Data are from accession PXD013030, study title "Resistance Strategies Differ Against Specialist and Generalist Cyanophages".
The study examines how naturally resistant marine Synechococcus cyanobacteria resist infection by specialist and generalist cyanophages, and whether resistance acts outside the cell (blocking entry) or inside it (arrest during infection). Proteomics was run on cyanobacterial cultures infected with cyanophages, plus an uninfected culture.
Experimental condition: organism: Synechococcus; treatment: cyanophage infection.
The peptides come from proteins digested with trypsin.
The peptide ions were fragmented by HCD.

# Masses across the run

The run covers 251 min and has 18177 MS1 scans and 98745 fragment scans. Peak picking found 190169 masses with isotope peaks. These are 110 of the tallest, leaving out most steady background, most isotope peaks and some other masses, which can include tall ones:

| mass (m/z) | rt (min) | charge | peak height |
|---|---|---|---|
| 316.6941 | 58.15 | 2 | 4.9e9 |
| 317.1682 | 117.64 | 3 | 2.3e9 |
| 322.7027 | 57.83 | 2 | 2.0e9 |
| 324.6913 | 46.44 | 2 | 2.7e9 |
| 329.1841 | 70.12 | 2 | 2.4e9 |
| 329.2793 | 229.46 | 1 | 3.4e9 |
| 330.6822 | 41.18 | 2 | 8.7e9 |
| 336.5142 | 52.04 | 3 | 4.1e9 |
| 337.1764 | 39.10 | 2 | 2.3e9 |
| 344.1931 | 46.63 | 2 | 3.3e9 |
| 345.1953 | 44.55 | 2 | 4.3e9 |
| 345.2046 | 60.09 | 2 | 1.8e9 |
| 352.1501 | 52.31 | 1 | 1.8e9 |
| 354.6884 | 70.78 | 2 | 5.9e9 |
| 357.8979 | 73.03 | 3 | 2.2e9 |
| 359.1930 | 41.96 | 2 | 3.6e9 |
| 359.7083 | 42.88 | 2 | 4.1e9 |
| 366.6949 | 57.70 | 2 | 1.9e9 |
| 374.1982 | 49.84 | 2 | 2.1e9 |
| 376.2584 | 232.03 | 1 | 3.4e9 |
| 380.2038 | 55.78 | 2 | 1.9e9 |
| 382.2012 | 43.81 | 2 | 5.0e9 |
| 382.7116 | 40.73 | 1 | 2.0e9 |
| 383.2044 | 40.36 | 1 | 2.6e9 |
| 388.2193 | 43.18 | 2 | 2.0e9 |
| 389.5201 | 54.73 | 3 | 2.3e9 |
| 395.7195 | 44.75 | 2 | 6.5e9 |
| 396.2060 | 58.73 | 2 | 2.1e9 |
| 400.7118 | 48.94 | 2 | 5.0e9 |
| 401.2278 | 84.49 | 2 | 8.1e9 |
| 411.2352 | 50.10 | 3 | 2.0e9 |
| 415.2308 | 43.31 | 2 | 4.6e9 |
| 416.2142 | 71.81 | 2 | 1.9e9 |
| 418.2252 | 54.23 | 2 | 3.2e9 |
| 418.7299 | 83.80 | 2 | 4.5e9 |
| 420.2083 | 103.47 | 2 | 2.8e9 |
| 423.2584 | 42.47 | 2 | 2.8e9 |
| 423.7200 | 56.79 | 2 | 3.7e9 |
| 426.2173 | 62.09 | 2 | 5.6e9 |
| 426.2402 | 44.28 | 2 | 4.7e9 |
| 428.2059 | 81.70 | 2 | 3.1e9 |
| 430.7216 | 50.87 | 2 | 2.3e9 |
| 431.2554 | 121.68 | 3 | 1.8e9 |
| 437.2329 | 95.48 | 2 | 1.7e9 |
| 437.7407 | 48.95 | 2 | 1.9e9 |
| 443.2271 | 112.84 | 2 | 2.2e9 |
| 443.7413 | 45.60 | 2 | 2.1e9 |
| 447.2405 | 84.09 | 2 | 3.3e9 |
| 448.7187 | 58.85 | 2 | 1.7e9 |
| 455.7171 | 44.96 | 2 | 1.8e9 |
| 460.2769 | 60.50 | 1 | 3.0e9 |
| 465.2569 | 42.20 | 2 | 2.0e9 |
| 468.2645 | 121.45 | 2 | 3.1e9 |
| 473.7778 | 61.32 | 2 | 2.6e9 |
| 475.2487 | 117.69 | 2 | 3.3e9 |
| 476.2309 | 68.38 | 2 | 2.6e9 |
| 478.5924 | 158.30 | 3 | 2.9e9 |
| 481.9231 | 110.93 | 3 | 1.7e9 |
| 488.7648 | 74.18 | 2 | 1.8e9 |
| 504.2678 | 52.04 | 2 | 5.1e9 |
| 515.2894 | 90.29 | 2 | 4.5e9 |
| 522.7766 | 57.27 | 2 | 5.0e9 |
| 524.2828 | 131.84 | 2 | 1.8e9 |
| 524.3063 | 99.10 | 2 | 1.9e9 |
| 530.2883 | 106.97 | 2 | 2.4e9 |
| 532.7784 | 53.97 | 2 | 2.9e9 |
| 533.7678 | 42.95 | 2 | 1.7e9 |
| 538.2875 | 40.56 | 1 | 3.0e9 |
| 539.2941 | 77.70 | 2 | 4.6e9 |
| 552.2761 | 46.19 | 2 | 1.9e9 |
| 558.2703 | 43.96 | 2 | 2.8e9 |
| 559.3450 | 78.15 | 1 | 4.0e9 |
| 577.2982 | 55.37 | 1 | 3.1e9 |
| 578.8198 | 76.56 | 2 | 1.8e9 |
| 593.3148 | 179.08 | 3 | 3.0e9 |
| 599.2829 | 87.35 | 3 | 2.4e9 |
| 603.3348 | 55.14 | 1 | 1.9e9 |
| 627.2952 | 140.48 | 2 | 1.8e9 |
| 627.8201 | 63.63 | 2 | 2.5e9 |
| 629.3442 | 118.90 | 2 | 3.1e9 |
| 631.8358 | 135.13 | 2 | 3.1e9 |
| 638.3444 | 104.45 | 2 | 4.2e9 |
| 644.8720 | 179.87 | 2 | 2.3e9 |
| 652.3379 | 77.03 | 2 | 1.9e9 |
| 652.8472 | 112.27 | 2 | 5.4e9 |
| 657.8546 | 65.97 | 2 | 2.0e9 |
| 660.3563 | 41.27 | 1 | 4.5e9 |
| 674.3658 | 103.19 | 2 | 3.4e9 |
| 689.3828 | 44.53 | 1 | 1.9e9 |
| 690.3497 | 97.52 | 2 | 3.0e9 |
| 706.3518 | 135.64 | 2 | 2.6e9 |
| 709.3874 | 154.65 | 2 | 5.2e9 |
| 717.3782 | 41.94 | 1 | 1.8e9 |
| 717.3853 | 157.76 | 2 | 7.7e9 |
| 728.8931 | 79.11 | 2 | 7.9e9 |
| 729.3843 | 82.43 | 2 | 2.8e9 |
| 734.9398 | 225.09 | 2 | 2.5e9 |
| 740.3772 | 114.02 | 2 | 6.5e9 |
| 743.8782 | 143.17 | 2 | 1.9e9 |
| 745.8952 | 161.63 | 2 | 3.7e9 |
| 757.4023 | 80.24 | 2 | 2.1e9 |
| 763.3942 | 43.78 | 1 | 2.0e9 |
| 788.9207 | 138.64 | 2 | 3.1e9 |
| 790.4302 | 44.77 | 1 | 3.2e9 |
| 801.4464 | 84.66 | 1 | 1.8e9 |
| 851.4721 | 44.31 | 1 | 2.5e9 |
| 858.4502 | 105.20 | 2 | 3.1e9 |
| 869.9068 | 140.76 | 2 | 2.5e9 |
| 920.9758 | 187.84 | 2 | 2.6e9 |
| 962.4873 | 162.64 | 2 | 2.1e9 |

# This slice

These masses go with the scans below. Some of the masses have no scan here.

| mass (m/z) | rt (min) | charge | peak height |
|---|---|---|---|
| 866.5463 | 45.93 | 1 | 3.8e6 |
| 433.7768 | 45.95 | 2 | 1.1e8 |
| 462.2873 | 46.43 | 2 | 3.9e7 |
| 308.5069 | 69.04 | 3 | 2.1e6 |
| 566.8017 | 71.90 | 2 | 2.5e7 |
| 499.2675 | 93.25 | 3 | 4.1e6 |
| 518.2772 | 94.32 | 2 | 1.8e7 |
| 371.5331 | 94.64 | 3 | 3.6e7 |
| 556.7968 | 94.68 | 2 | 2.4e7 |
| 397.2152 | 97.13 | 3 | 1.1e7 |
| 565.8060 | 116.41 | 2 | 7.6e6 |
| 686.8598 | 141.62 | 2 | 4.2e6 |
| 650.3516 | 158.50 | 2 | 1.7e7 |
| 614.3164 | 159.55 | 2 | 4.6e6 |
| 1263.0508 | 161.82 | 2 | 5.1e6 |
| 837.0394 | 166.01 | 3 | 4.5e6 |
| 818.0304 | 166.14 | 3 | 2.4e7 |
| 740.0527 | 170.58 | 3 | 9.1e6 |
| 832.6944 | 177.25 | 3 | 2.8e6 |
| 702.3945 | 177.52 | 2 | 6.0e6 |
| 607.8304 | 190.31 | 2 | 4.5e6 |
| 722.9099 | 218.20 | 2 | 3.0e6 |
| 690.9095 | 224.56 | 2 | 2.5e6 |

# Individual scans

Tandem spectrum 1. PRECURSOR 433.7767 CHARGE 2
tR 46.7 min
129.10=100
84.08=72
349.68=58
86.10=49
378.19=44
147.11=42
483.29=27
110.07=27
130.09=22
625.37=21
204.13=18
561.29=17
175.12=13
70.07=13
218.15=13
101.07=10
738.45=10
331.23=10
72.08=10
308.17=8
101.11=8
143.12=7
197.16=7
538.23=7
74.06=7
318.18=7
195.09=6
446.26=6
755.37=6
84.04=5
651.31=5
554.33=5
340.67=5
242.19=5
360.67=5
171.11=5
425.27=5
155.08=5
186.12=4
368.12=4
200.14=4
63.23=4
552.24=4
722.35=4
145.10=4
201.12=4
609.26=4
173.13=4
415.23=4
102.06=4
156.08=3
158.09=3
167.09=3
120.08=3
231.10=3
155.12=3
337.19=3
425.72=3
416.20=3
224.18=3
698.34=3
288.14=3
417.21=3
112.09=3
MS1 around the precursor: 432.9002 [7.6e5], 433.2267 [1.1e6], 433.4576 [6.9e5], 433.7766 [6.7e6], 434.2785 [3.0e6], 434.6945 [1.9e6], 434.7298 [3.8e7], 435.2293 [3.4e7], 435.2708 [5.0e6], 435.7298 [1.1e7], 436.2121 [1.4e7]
Putative IDs:
1. KLAAPPAAK	confident
Labelled peaks:
- y1 +K, 147.11
- y2 +A, 218.15
- y5 +PPA, 483.29
- y6 +A, 554.33
- y7 +A, 625.37
- y8 +L, 738.45
- b2 +KL, 242.19
- y1-H2O, 129.10
- y1-NH3, 130.09
- y2-H2O, 200.14
- y2-NH3, 201.12
- b2-H2O, 224.18
- a1, 101.11
- precursor-NH3++, 425.27
- int(AAPP), 337.19
- immonium P, 70.07
- immonium K-NH3, 84.08
- immonium L/I, 86.10

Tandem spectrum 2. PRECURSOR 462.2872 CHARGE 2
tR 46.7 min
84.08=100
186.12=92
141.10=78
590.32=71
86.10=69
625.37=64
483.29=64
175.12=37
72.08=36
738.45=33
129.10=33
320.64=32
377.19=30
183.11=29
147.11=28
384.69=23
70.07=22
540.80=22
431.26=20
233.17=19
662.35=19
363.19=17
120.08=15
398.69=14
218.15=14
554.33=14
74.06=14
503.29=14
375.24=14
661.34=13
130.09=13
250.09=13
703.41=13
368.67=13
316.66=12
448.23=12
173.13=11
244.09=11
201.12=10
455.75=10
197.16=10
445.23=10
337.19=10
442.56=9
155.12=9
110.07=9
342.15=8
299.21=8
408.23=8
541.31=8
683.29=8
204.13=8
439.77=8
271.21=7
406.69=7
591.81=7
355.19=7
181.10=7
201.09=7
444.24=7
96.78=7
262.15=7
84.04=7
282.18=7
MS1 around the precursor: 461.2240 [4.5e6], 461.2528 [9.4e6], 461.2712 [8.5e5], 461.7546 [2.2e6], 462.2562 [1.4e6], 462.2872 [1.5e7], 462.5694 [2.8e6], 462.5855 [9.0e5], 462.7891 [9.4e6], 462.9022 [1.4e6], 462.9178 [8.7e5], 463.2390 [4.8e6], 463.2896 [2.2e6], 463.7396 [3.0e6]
Compared with scan 1, this peptide measures about 57.02 Da heavier. The peaks in common include that scan's y1, y2, y5, y6, y7 and y8. Moved by the same mass: scan 1's b2 to 299.21.
Putative IDs:
1. [+57.0215]-KLAAPPAAK	tentative
2. K[+57.0215]LAAPPAAK	doubtful
Labelled peaks (first sequence):
- y1 +K, 147.11
- y2 +A, 218.15
- y5 +PPA, 483.29
- y6 +A, 554.33
- y7 +A, 625.37
- y8 +L, 738.45
- b1 +[+57.0215]-K, 186.12
- b2 +L, 299.21
- y1-H2O, 129.10
- y1-NH3, 130.09
- y2-NH3, 201.12
- b2-NH3, 282.18
- a2, 271.21
- int(AAPP), 337.19
- immonium P, 70.07
- immonium K-NH3, 84.08
- immonium L/I, 86.10

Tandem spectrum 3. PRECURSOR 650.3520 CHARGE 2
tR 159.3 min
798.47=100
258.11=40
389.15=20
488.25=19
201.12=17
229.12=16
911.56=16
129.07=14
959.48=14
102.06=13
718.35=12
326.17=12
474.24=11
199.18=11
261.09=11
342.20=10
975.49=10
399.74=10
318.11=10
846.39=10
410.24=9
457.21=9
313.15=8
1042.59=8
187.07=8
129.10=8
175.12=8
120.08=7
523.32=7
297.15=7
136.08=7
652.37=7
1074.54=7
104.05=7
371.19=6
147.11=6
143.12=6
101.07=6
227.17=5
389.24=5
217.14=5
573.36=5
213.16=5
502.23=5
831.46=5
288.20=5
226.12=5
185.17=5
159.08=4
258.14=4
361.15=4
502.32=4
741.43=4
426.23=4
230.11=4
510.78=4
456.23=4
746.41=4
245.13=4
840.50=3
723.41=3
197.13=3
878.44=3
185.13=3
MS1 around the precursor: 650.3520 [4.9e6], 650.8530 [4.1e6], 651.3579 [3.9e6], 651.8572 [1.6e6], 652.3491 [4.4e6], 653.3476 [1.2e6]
Putative IDs:
1. AGEMLPQALLEK	confident
Labelled peaks:
- y1 +K, 147.11
- y3 +LE, 389.24
- y4 +L, 502.32
- y5 +A, 573.36
- y7 +PQ, 798.47
- y7++, 399.74
- y8 +L, 911.56
- y9 +M, 1042.59
- b2 +AG, 129.07
- b3 +E, 258.11
- b4 +M, 389.15
- b5 +L, 502.23
- y1-H2O, 129.10
- y2-H2O, 258.14
- a2, 101.07
- a3, 230.11
- a4, 361.15
- a5, 474.24
- int(GE-CO), 159.08
- int(AL), 185.13
- int(GE), 187.07
- int(LL-CO), 199.18
- int(ML-CO), 217.14
- int(PQ), 226.12
- int(LL), 227.17
- int(ML), 245.13
- int(EM), 261.09
- int(PQA), 297.15
- int(GEM), 318.11
- int(LPQA), 410.24
- int(PQALL), 523.32
- int(PQALLE), 652.37
- immonium E, 102.06
- immonium M, 104.05

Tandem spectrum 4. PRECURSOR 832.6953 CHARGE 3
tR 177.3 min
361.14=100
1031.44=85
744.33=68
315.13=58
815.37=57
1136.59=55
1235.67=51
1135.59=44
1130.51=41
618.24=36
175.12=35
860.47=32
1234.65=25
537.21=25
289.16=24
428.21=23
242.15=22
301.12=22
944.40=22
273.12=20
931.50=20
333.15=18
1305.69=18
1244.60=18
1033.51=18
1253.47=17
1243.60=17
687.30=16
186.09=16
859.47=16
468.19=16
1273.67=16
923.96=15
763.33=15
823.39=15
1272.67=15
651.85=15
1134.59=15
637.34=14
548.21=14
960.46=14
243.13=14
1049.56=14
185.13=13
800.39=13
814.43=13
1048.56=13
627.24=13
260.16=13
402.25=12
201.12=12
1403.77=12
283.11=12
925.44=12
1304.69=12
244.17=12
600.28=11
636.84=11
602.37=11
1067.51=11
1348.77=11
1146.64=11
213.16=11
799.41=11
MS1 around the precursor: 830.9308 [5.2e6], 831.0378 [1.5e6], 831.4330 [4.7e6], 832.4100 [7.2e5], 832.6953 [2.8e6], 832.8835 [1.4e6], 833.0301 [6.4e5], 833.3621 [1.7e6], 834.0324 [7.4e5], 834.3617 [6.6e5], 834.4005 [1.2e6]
Putative IDs:
1. KM[+15.9949]ETT[+27.9949]QGDC[+57.0215]SALVSEAGSYFDR	doubtful
2. KM[+15.9949]ET[+27.9949]TQGDC[+57.0215]SALVSEAGSYFDR	doubtful
3. K[+27.9949]M[+15.9949]ETTQGDC[+57.0215]SALVSEAGSYFDR	doubtful
4. [+27.9949]-KM[+15.9949]ETTQGDC[+57.0215]SALVSEAGSYFDR	doubtful
Labelled peaks (first sequence):
- y1 +R, 175.12
- y4 +YFD, 600.28
- y5 +S, 687.30
- y6 +G, 744.33
- y7 +A, 815.37
- y8 +E, 944.40
- y9 +S, 1031.44
- y10 +V, 1130.51
- y11 +L, 1243.60
- b6, 763.33
- b8++ +GD, 468.19
- b9++ +C[+57.0215], 548.21
- b11 +SA, 1253.47
- b11++, 627.24
- y2-NH3, 273.12
- b5-NH3, 618.24
- int(T[+27.9949]QG), 315.13
- y11 isotope, 1244.60

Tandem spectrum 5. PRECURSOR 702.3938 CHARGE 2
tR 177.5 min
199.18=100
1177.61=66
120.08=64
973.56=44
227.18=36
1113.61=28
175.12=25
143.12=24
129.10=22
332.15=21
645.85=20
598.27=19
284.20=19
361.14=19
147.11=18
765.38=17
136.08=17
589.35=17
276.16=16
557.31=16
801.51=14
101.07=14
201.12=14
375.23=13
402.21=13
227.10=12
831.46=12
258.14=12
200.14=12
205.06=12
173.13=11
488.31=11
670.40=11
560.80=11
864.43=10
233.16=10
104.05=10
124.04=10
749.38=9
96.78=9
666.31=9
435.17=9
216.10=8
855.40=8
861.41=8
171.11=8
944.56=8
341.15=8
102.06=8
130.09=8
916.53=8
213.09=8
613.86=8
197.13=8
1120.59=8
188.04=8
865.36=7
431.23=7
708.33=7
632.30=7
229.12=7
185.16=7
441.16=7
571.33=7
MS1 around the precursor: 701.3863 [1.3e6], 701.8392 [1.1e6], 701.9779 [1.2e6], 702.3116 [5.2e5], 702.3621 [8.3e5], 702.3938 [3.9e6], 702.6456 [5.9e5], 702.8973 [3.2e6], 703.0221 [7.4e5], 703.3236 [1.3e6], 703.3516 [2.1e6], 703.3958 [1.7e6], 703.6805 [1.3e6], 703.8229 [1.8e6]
Putative IDs:
1. ILGM[+15.9949]GDVLTLVEK	confident
Labelled peaks:
- y1 +K, 147.11
- y2 +E, 276.16
- y3 +V, 375.23
- y4 +L, 488.31
- y5 +T, 589.35
- y7 +VL, 801.51
- y8 +D, 916.53
- y9 +G, 973.56
- y10 +M[+15.9949], 1120.59
- y10++, 560.80
- y11 +G, 1177.61
- y12++ +L, 645.85
- b2 +IL, 227.18
- b3 +G, 284.20
- b4 +M[+15.9949], 431.23
- y1-H2O, 129.10
- y1-NH3, 130.09
- y2-H2O, 258.14
- y11-CH4SO, 1113.61
- y12-CH4SO++, 613.86
- a2, 199.18
- int(LG-CO), 143.12
- int(LG), 171.11
- int(VE-CO), 201.12
- int(GM[+15.9949]), 205.06
- int(VE), 229.12
- immonium E, 102.06
- immonium M, 104.05

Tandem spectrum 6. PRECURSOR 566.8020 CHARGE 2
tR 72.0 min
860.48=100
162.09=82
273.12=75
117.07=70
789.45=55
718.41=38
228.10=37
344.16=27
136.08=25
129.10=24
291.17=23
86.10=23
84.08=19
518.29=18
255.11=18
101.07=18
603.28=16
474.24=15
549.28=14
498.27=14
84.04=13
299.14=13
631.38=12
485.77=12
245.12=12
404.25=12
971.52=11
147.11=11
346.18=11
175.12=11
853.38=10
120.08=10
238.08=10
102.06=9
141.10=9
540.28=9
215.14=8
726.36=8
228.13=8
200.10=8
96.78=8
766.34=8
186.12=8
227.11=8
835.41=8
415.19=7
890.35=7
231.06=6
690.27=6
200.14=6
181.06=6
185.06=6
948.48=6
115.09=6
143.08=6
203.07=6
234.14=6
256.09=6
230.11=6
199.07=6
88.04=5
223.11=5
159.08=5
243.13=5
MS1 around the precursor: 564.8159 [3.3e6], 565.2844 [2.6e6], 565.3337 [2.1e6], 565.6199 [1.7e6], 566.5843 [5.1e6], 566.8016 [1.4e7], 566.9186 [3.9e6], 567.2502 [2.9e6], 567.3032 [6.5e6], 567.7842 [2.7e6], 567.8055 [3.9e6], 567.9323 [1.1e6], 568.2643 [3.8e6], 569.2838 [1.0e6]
Putative IDs:
1. [+57.0215]-SQAASINIGSK	leaning
Labelled peaks:
- y1 +K, 147.11
- y2 +S, 234.14
- y3 +G, 291.17
- y4 +I, 404.25
- y5 +N, 518.29
- y6 +I, 631.38
- y7 +S, 718.41
- y8 +A, 789.45
- y9 +A, 860.48
- b2 +[+57.0215]-SQ, 273.12
- b3 +A, 344.16
- b4 +A, 415.19
- y1-H2O, 129.10
- y10-NH3, 971.52
- y10-H2O++, 485.77
- b2-H2O, 255.11
- b2-NH3, 256.09
- a1, 117.07
- a2, 245.12
- int(AA-CO), 115.09
- int(AA), 143.08
- int(AS), 159.08
- int(QA), 200.10
- int(IN-CO), 200.14
- int(IN), 228.13
- int(AAS), 230.11
- immonium Q-NH3, 84.04
- immonium K-NH3, 84.08
- immonium L/I, 86.10
- immonium Q, 101.07

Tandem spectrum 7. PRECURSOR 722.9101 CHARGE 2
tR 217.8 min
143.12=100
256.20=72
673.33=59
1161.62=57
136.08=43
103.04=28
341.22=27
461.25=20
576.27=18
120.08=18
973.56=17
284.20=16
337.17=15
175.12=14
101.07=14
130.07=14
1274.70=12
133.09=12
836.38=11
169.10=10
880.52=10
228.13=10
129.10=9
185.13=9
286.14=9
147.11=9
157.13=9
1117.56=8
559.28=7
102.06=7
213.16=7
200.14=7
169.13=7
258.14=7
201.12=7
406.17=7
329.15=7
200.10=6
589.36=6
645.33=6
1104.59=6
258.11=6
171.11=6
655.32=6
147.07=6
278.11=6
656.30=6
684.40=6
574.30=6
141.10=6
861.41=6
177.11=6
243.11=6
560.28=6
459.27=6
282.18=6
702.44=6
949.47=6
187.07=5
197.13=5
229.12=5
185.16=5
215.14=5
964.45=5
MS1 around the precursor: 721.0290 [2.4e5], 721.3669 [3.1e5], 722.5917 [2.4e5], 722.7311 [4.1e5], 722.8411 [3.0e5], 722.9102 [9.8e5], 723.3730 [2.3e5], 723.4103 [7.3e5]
Relative to scan 5, this peptide measures about 41.03 Da heavier. Shared peaks include that scan's y1, y5 and y9. Moved by the same mass: scan 5's y10 to 1161.62 (y11 here).
Putative IDs:
1. [+57.0215]-ILGMGDVLTLVEK	leaning
Labelled peaks:
- y1 +K, 147.11
- y5, 589.36
- y6 +L, 702.44
- y9 +GDV, 973.56
- y10 +M, 1104.59
- y11 +G, 1161.62
- y12 +L, 1274.70
- b1 +[+57.0215]-I, 171.11
- b2 +L, 284.20
- b3 +G, 341.22
- y1-H2O, 129.10
- y2-H2O, 258.14
- a1, 143.12
- a2, 256.20
- immonium E, 102.06

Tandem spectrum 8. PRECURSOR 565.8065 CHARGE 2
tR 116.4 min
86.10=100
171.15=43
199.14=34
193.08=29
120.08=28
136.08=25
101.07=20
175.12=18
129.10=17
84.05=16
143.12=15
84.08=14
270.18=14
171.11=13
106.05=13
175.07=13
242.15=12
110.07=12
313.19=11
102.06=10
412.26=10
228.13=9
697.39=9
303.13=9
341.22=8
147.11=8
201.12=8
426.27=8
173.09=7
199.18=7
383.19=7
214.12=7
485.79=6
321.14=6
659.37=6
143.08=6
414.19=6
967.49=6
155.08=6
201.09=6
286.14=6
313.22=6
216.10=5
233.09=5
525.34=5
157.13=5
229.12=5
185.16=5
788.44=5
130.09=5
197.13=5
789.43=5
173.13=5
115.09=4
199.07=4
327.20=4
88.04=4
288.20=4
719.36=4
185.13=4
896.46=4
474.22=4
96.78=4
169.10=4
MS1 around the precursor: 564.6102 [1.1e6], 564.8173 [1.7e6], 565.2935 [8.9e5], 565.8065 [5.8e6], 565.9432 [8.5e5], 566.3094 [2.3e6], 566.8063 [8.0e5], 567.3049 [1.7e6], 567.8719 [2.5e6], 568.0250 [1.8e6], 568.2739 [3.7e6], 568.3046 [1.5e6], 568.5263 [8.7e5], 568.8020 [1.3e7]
Putative IDs:
1. VVAAALN[+0.9840]GLQSS	fairly confident
Labelled peaks:
- y1 +S, 106.05
- y2 +S, 193.08
- y3 +Q, 321.14
- y7, 719.36
- b2 +VV, 199.14
- b3 +A, 270.18
- b4 +A, 341.22
- b5 +A, 412.26
- b6 +L, 525.34
- b8 +N[+0.9840]G, 697.39
- y1-H2O, 88.04
- y2-H2O, 175.07
- y3-H2O, 303.13
- y5-NH3, 474.22
- a2, 171.15
- a4, 313.22
- int(AA-CO), 115.09
- int(AA), 143.08
- int(VA-CO), 143.12
- int(AL-CO), 157.13
- int(VA), 171.11
- int(AL), 185.13
- int(LN[+0.9840]-CO), 201.12
- int(AAA), 214.12
- int(QS), 216.10
- int(LN[+0.9840]), 229.12
- int(LQ), 242.15
- int(LN[+0.9840]G), 286.14
- int(VAAA), 313.19
- int(AAAL), 327.20
- immonium Q-NH3, 84.05
- immonium L/I, 86.10
- immonium Q, 101.07

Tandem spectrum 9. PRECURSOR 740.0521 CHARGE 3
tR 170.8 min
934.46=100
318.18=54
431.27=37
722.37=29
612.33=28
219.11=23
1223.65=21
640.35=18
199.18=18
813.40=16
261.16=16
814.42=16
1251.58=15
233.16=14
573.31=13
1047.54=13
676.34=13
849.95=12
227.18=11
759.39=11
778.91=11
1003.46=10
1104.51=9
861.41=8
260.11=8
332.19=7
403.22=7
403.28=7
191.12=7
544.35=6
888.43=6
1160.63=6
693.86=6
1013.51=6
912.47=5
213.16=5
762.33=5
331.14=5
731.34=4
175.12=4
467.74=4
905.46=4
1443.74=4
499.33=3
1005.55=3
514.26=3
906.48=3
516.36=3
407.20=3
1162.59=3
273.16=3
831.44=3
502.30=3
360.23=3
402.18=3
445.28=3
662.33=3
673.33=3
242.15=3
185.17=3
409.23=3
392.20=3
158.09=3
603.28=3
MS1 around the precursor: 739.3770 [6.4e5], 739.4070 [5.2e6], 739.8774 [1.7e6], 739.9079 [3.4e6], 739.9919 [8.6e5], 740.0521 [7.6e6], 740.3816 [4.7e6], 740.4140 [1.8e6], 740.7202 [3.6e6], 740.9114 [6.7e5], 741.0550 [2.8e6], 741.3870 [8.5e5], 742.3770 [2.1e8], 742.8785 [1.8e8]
Putative IDs:
1. FLMQAAIGYPLTVHGTGGQTR	confident
Labelled peaks:
- y1 +R, 175.12
- y7, 676.34
- y8 +H, 813.40
- y8++, 407.20
- y9 +V, 912.47
- y10 +T, 1013.51
- y12 +PL, 1223.65
- y12++, 612.33
- y13++ +Y, 693.86
- y14 +G, 1443.74
- y14++, 722.37
- y15++ +I, 778.91
- y16++ +A, 814.42
- y17++ +A, 849.95
- b2 +FL, 261.16
- b3 +M, 392.20
- b6 +QAA, 662.33
- y1-NH3, 158.09
- y18-NH3++, 905.46
- a2, 233.16
- int(AIG), 242.15
- int(MQA), 331.14
- int(MQAA), 402.18
Probably mixed in: AFVLIPDGYVAQGK [z=2] - b2 219.11, b3 318.18, y3 332.19, b4 431.27, y5 502.30, b5 544.35, y9 934.46, y10 1047.54, y11 1160.63

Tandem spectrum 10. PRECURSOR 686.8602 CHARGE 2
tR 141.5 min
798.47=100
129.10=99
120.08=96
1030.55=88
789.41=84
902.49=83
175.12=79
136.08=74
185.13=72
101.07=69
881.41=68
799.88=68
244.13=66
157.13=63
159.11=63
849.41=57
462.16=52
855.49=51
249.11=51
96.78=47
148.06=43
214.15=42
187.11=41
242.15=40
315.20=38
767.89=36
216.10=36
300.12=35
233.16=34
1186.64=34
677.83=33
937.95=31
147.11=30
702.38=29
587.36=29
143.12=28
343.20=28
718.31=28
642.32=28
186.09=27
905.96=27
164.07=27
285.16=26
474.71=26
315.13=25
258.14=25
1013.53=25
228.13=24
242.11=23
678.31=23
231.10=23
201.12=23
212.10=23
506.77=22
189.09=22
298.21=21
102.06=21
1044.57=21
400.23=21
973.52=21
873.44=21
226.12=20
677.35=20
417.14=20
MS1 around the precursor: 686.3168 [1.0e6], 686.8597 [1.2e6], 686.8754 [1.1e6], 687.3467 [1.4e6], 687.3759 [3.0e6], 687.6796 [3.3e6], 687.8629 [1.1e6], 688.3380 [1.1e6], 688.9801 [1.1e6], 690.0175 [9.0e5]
Putative IDs:
1. [+57.0215]-AGEM[+15.9949]LPQALLEK	doubtful
Labelled peaks:
- y1 +K, 147.11
- y7, 798.47
- b2 +[+57.0215]-AG, 186.09
- b3 +E, 315.13
- b4 +M[+15.9949], 462.16
- y1-H2O, 129.10
- y2-H2O, 258.14
- a1, 101.07
- immonium E, 102.06

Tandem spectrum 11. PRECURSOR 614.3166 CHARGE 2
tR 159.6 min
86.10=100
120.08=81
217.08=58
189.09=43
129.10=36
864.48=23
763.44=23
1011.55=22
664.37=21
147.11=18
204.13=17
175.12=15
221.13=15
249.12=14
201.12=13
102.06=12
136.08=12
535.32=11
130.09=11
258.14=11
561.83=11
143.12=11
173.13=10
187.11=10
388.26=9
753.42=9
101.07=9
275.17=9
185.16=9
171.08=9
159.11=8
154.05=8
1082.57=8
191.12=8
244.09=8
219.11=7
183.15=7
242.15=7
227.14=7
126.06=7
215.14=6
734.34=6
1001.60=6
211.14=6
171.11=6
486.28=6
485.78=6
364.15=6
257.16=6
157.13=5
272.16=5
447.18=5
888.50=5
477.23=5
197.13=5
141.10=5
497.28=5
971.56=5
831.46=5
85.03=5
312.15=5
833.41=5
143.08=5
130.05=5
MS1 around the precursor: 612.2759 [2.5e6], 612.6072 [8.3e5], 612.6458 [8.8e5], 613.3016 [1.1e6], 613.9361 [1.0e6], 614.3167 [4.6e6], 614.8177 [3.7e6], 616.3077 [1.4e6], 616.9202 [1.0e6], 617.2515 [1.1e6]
Putative IDs:
1. SEFTVEFLQK	confident
Labelled peaks:
- y1 +K, 147.11
- y2 +Q, 275.17
- y3 +L, 388.26
- y4 +F, 535.32
- y5 +E, 664.37
- y6 +V, 763.44
- y7 +T, 864.48
- y8 +F, 1011.55
- b2 +SE, 217.08
- b3 +F, 364.15
- y1-H2O, 129.10
- y1-NH3, 130.09
- y2-H2O, 257.16
- y2-NH3, 258.14
- y8-H2O++, 497.28
- a2, 189.09
- int(TV-CO), 173.13
- int(TV), 201.12
- int(FT-CO), 221.13
- int(LQ), 242.15
- int(FT), 249.12
- int(EFTV), 477.23
- immonium L/I, 86.10
- immonium Q, 101.07
- immonium E, 102.06
- immonium F, 120.08

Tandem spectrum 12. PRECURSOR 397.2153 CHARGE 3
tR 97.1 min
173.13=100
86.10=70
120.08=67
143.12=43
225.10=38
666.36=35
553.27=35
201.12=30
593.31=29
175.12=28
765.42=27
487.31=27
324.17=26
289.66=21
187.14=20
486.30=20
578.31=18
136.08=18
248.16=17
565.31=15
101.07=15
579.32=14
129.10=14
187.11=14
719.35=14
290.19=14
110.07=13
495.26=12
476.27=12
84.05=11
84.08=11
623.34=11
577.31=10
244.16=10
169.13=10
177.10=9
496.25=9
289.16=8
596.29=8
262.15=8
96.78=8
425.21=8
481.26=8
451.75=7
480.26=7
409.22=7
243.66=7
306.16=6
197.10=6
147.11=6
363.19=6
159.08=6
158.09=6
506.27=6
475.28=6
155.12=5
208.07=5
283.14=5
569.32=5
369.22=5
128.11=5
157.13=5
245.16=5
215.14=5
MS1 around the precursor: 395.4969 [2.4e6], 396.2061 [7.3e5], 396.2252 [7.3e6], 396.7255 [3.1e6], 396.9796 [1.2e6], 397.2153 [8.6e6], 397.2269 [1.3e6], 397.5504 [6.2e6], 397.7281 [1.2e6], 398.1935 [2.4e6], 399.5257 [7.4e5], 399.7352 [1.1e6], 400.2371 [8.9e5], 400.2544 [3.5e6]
Putative IDs:
1. TVSHVLGSFSR	confident
Labelled peaks:
- y1 +R, 175.12
- y2 +S, 262.15
- y3 +F, 409.22
- y4 +S, 496.25
- y5 +G, 553.27
- y6 +L, 666.36
- y7 +V, 765.42
- y8++ +H, 451.75
- y9++ +S, 495.26
- b2 +TV, 201.12
- b4 +SH, 425.21
- y1-NH3, 158.09
- b5-H2O, 506.27
- a2, 173.13
- int(VS), 187.11
- int(SH-CO), 197.10
- int(SH), 225.10
- int(VSH-H2O), 306.16
- int(VSH), 324.17
- immonium L/I, 86.10
- immonium H, 110.07
- immonium F, 120.08

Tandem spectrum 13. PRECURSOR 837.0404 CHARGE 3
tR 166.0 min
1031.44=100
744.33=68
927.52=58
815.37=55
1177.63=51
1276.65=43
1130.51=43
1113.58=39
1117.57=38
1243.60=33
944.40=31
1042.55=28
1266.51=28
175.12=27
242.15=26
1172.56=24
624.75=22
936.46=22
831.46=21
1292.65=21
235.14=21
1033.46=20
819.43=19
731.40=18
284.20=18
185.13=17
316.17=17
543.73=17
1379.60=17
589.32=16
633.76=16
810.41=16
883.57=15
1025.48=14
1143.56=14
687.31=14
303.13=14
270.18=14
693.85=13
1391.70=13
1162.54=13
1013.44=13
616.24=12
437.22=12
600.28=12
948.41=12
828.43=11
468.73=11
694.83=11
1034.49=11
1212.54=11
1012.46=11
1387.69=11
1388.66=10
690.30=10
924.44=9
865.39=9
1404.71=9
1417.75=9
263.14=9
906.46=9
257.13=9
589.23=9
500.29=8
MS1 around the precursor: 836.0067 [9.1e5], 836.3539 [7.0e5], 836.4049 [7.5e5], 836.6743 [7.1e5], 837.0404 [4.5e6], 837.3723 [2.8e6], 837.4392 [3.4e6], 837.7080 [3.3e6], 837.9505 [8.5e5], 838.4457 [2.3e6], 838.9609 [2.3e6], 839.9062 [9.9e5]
Putative IDs:
1. [+57.0215]-KMETTQGDC[+57.0215]SALVSEAGSYFDR	doubtful
2. K[+57.0215]METTQGDC[+57.0215]SALVSEAGSYFDR	doubtful
3. KME[+57.0215]TTQGDC[+57.0215]SALVSEAGSYFDR	doubtful
4. KMETTQGD[+57.0215]C[+57.0215]SALVSEAGSYFDR	doubtful
Labelled peaks (first sequence):
- y1 +R, 175.12
- y3 +FD, 437.22
- y4 +Y, 600.28
- y5 +S, 687.31
- y6 +G, 744.33
- y7 +A, 815.37
- y8 +E, 944.40
- y9 +S, 1031.44
- y10 +V, 1130.51
- y11 +L, 1243.60
- b8, 948.41
- b11 +C[+57.0215]SA, 1266.51
- b11++, 633.76
- b12 +L, 1379.60
- b12++, 690.30
- y9-H2O, 1013.44
- b10-H2O++, 589.23
- b11-H2O++, 624.75
- int(ALV), 284.20

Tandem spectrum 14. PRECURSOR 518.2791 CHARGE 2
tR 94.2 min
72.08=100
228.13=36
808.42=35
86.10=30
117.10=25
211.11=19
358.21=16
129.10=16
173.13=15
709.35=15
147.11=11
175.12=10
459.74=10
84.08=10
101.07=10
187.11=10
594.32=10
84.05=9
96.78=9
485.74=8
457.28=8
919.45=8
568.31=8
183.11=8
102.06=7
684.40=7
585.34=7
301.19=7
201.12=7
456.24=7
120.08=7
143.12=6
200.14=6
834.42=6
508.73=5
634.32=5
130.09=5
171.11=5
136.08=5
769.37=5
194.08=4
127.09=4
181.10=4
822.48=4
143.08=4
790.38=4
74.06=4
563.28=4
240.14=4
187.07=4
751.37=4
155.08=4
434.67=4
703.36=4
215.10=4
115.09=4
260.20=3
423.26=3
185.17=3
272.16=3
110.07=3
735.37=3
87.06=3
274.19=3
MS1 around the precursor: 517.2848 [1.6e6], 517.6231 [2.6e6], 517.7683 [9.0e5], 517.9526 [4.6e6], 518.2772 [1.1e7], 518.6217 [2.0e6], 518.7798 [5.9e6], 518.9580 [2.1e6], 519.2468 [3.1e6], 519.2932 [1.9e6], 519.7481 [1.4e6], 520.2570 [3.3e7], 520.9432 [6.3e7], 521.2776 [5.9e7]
Putative IDs:
1. VQVN[+0.9840]GNYLK	confident
Labelled peaks:
- y1 +K, 147.11
- y2 +L, 260.20
- y3 +Y, 423.26
- y5 +GN, 594.32
- y6 +N[+0.9840], 709.35
- y7 +V, 808.42
- b2 +VQ, 228.13
- y1-H2O, 129.10
- y1-NH3, 130.09
- y8-NH3, 919.45
- b2-NH3, 211.11
- a2, 200.14
- int(VN[+0.9840]-CO), 187.11
- int(VN[+0.9840]), 215.10
- immonium V, 72.08
- immonium Q-NH3, 84.05
- immonium K-NH3, 84.08
- immonium L/I, 86.10
- immonium N, 87.06
- immonium Q, 101.07
- immonium Y, 136.08

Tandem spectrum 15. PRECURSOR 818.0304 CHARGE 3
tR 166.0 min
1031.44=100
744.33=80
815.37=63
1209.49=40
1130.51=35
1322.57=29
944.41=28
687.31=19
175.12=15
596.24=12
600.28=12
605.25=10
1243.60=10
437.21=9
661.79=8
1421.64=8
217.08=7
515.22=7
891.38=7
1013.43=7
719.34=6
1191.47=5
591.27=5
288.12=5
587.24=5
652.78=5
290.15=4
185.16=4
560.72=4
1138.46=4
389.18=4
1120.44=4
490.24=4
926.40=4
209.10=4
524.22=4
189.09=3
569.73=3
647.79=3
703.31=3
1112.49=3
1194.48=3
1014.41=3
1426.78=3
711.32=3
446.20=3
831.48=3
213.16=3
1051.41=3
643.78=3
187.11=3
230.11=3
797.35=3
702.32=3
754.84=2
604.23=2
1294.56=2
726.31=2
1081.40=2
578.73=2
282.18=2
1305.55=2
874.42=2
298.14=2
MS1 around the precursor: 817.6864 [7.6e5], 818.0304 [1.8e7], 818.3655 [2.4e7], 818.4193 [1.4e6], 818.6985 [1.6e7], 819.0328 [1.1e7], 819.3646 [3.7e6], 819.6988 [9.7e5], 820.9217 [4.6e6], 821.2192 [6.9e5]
Putative IDs:
1. KMETTQGDC[+57.0215]SALVSEAGSYFDR	confident
Labelled peaks:
- y1 +R, 175.12
- y2 +D, 290.15
- y3 +F, 437.21
- y4 +Y, 600.28
- y5 +S, 687.31
- y6 +G, 744.33
- y7 +A, 815.37
- y8 +E, 944.41
- y9 +S, 1031.44
- y10 +V, 1130.51
- y11 +L, 1243.60
- b3 +KME, 389.18
- b4 +T, 490.24
- b6 +TQ, 719.34
- b8 +GD, 891.38
- b8++, 446.20
- b9 +C[+57.0215], 1051.41
- b10 +S, 1138.46
- b10++, 569.73
- b11 +A, 1209.49
- b11++, 605.25
- b12 +L, 1322.57
- b12++, 661.79
- b13 +V, 1421.64
- b13++, 711.32
- b14++ +S, 754.84
- y7-H2O, 797.35
- y8-H2O, 926.40
- y9-H2O, 1013.43
- y9-NH3, 1014.41
- y10-H2O, 1112.49
- b10-H2O, 1120.44
- b10-H2O++, 560.72
- b11-H2O, 1191.47
- b11-H2O++, 596.24
- b12-NH3, 1305.55
- b12-H2O++, 652.78
- int(LV-CO), 185.16
- int(VS), 187.11
- int(SE-CO), 189.09
- int(LV), 213.16
- int(SE), 217.08
- int(TQ), 230.11
- int(SEA), 288.12

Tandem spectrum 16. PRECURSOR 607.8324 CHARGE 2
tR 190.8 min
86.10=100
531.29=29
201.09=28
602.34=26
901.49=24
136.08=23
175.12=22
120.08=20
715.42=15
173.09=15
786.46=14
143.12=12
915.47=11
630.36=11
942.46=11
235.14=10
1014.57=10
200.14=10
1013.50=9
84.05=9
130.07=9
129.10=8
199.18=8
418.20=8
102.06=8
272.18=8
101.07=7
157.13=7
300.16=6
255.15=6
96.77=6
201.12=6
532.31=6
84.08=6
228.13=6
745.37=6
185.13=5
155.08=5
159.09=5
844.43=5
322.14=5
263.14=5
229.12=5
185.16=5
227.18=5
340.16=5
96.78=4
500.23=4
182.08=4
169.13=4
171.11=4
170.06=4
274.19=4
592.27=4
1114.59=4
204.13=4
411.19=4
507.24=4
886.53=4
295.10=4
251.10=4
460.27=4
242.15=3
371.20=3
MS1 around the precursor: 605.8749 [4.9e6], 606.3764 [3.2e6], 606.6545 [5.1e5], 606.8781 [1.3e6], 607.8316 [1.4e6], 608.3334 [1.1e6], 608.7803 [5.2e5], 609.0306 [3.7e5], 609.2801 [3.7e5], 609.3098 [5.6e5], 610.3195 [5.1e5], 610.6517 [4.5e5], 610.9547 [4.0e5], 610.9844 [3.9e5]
Putative IDs:
1. AEIDALAAWVR	confident
Labelled peaks:
- y1 +R, 175.12
- y2 +V, 274.19
- y3 +W, 460.27
- y5 +AA, 602.34
- y6 +L, 715.42
- y7 +A, 786.46
- y8 +D, 901.49
- y9 +I, 1014.57
- b2 +AE, 201.09
- b5 +IDA, 500.23
- a2, 173.09
- int(AL-CO), 157.13
- int(AL), 185.13
- int(ID-CO), 201.12
- int(ID), 229.12
- int(IDA), 300.16
- immonium E-H2O, 84.05
- immonium L/I, 86.10
- immonium E, 102.06
- immonium W, 159.09

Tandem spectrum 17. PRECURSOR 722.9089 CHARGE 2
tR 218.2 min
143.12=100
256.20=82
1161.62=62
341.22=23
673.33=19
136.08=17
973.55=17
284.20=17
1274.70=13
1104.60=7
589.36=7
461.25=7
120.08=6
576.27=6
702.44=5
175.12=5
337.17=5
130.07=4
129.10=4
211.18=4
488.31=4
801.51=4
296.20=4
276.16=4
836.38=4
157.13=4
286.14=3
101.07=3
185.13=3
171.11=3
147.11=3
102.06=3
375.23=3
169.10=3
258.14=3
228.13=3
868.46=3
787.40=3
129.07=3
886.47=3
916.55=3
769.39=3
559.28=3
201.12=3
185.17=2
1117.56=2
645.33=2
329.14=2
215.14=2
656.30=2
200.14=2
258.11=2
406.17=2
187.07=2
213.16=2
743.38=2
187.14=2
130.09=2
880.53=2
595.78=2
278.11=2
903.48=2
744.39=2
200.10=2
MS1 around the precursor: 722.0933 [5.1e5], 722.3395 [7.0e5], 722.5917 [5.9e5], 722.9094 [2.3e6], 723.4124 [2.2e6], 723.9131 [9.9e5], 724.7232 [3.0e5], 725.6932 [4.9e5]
Compared with scan 5, the neutral mass is about 41.03 Da heavier. The peaks in common include scan 5's y1, y2, y3, y4, y5, y7 and y9. Shifted by that mass: scan 5's y10 to 1161.62 (y11 here).
Putative IDs:
1. [+57.0215]-ILGMGDVLTLVEK	fairly confident
Labelled peaks:
- y1 +K, 147.11
- y2 +E, 276.16
- y3 +V, 375.23
- y4 +L, 488.31
- y5 +T, 589.36
- y6 +L, 702.44
- y7 +V, 801.51
- y9 +GD, 973.55
- y10 +M, 1104.60
- y11 +G, 1161.62
- y12 +L, 1274.70
- b1 +[+57.0215]-I, 171.11
- b2 +L, 284.20
- b3 +G, 341.22
- b7, 743.38
- y1-H2O, 129.10
- y1-NH3, 130.09
- y2-H2O, 258.14
- a1, 143.12
- a2, 256.20
- int(VL-CO), 185.17
- int(LT-CO), 187.14
- int(VL), 213.16
- int(LT), 215.14
- immonium E, 102.06

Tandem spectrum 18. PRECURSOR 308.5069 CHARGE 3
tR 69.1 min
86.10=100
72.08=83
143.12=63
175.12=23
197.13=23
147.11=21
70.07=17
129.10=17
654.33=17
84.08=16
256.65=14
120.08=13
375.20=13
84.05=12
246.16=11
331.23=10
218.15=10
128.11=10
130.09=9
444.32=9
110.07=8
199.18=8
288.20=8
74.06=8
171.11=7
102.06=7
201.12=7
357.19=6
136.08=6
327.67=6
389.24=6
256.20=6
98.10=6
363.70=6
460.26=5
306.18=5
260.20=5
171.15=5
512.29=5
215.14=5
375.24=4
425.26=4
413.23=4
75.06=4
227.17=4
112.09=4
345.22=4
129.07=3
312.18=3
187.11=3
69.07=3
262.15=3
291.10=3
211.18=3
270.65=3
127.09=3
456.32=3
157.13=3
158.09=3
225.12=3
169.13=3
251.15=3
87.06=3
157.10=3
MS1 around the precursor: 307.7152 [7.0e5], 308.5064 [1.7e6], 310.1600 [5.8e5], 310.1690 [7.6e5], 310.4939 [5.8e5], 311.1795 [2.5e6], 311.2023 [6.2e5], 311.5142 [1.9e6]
Putative IDs:
1. VGLGGDLHR	confident
Labelled peaks:
- y1 +R, 175.12
- y2 +H, 312.18
- y3 +L, 425.26
- y4++ +D, 270.65
- y6 +GG, 654.33
- y6++, 327.67
- b2 +VG, 157.10
- b8++, 375.20
- y1-NH3, 158.09
- a2, 129.10
- int(GL-CO), 143.12
- int(GL), 171.11
- int(LH), 251.15
- immonium V, 72.08
- immonium L/I, 86.10
- immonium H, 110.07
- immonium R-NH3, 112.09

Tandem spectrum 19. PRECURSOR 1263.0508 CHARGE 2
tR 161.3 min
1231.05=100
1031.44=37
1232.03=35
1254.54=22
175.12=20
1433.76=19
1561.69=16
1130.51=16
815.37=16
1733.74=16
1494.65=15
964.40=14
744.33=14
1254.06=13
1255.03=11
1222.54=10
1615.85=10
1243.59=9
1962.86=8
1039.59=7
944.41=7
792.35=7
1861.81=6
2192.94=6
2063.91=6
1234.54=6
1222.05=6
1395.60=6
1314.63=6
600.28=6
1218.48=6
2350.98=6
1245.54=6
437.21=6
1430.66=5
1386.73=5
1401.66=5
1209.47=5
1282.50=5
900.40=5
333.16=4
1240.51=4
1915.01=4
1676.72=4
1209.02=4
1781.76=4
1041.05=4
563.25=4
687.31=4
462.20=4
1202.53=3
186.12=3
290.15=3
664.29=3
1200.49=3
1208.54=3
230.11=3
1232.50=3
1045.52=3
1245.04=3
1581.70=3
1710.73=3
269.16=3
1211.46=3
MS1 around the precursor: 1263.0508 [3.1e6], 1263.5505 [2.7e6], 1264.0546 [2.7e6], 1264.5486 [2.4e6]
Compared with scan 15, this peptide measures about 73.02 Da heavier. The peaks in common include scan 15's y4, y5, y6, y7, y8, y9, y10 and y11. Shifted by that mass: scan 15's b3 to 462.20, b4 to 563.25, b6 to 792.35, b8 to 964.40, b10 to 1211.46.
Putative IDs:
1. [+57.0215]-KM[+15.9949]ETTQGDC[+57.0215]SALVSEAGSYFDR	tentative
2. K[+57.0215]M[+15.9949]ETTQGDC[+57.0215]SALVSEAGSYFDR	doubtful
Labelled peaks (first sequence):
- y1 +R, 175.12
- y2 +D, 290.15
- y3 +F, 437.21
- y4 +Y, 600.28
- y5 +S, 687.31
- y6 +G, 744.33
- y7 +A, 815.37
- y8 +E, 944.41
- y9 +S, 1031.44
- y10 +V, 1130.51
- y11 +L, 1243.59
- y12 +A, 1314.63
- y13 +S, 1401.66
- y14 +C[+57.0215], 1561.69
- y15 +D, 1676.72
- y16 +G, 1733.74
- y17 +Q, 1861.81
- y18 +T, 1962.86
- y19 +T, 2063.91
- y20 +E, 2192.94
- b1 +[+57.0215]-K, 186.12
- b2 +M[+15.9949], 333.16
- b3 +E, 462.20
- b4 +T, 563.25
- b5 +T, 664.29
- b6 +Q, 792.35
- b8 +GD, 964.40
- b10 +C[+57.0215]S, 1211.46
- b11 +A, 1282.50
- b12 +L, 1395.60
- b13 +V, 1494.65
- b15 +SE, 1710.73
- b16 +A, 1781.76
- b21, 2350.98
- b2-CH4SO, 269.16
- b8-CH4SO, 900.40
- b13-CH4SO, 1430.66
- precursor-CH4SO++, 1231.05
- precursor-NH3++, 1254.54
- int(TQ), 230.11

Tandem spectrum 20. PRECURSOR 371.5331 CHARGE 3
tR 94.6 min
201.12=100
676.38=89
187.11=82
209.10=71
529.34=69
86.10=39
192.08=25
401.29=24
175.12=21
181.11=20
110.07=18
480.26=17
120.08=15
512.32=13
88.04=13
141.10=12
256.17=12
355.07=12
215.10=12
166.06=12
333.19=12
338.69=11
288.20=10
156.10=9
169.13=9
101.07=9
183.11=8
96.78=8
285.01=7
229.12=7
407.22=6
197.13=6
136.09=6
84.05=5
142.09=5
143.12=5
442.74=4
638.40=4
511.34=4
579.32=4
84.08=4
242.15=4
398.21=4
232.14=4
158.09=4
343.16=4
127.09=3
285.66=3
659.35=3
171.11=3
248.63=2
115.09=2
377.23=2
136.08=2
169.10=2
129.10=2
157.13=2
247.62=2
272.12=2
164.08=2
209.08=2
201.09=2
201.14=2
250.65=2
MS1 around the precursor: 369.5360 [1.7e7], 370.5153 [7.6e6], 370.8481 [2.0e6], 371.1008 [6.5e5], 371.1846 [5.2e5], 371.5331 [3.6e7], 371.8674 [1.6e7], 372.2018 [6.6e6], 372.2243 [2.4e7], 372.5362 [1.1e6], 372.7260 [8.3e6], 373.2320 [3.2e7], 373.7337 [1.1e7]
Putative IDs:
1. DIAHPVFTGR	confident
Labelled peaks:
- y1 +R, 175.12
- y2 +G, 232.14
- y3 +T, 333.19
- y4 +F, 480.26
- y5 +V, 579.32
- y6 +P, 676.38
- y6++, 338.69
- y7++ +H, 407.22
- y8++ +A, 442.74
- b2 +DI, 229.12
- y1-NH3, 158.09
- y6-NH3, 659.35
- y7-H2O++, 398.21
- a1, 88.04
- a2, 201.12
- int(PV-CO), 169.13
- int(AH-CO), 181.11
- int(PV), 197.13
- int(AH), 209.10
- immonium L/I, 86.10
- immonium H, 110.07
- immonium F, 120.08

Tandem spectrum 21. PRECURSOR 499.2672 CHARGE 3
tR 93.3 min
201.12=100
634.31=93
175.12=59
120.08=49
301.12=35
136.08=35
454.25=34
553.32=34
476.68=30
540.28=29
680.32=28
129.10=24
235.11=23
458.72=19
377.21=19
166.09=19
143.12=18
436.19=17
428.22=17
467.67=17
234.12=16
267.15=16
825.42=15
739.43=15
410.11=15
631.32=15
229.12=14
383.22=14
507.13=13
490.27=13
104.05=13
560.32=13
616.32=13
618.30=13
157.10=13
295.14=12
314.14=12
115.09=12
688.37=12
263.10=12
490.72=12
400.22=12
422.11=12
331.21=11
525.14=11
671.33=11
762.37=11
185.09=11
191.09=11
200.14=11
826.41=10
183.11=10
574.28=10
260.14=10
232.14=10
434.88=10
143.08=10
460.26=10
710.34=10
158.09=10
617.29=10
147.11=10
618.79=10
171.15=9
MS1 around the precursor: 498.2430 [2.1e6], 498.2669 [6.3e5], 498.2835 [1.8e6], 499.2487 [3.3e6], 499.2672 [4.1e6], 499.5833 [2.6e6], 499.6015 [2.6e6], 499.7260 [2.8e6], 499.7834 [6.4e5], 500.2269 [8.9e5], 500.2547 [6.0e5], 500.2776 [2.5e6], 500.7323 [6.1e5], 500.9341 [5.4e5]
Putative IDs:
1. SPEVTGSVSVVAAHR	confident
Labelled peaks:
- y1 +R, 175.12
- y3 +AH, 383.22
- y4 +A, 454.25
- y5 +V, 553.32
- y7 +SV, 739.43
- b2 +SP, 185.09
- b3 +E, 314.14
- y1-NH3, 158.09
- b9-H2O, 826.41
- a2, 157.10

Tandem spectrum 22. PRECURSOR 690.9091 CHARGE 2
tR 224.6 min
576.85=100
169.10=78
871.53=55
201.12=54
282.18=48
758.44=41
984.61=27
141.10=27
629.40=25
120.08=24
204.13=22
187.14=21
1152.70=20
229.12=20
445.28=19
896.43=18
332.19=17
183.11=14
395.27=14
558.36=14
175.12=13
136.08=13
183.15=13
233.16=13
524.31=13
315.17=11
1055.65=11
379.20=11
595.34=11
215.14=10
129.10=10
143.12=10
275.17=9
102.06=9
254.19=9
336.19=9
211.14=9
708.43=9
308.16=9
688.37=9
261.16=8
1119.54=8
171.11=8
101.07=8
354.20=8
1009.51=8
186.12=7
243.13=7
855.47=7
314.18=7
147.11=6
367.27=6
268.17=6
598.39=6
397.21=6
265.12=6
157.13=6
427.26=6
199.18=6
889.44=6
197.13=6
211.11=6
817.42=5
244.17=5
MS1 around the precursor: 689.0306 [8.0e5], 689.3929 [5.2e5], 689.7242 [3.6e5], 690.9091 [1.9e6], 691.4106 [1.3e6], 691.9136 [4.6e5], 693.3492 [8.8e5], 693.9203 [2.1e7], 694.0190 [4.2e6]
Putative IDs: unassigned

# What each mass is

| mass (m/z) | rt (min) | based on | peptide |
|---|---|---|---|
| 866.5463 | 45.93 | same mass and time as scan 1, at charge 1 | KLAAPPAAK |
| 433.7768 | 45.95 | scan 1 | KLAAPPAAK |
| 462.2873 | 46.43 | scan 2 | [+57.0215]-KLAAPPAAK (site uncertain) |
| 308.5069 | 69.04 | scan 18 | VGLGGDLHR |
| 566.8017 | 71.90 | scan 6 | [+57.0215]-SQAASINIGSK (uncertain) |
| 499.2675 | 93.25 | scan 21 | SPEVTGSVSVVAAHR |
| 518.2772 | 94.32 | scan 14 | VQVN[+0.9840]GNYLK |
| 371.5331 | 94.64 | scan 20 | DIAHPVFTGR |
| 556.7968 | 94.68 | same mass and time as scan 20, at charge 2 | DIAHPVFTGR |
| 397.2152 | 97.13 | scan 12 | TVSHVLGSFSR |
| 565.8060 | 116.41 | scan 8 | VVAAALN[+0.9840]GLQSS |
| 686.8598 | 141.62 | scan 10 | [+57.0215]-AGEM[+15.9949]LPQALLEK (only a guess) |
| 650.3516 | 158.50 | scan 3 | AGEMLPQALLEK |
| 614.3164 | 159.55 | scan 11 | SEFTVEFLQK |
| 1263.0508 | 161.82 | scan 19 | [+57.0215]-KM[+15.9949]ETTQGDC[+57.0215]SALVSEAGSYFDR (site uncertain) |
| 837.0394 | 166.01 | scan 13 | [+57.0215]-KMETTQGDC[+57.0215]SALVSEAGSYFDR (only a guess) |
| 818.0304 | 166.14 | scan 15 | KMETTQGDC[+57.0215]SALVSEAGSYFDR |
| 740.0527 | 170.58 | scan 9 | FLMQAAIGYPLTVHGTGGQTR |
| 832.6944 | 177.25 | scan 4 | KM[+15.9949]ETT[+27.9949]QGDC[+57.0215]SALVSEAGSYFDR (site uncertain) |
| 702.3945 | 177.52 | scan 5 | ILGM[+15.9949]GDVLTLVEK |
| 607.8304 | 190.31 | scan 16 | AEIDALAAWVR |
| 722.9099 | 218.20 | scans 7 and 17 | [+57.0215]-ILGMGDVLTLVEK |
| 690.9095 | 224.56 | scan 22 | unknown |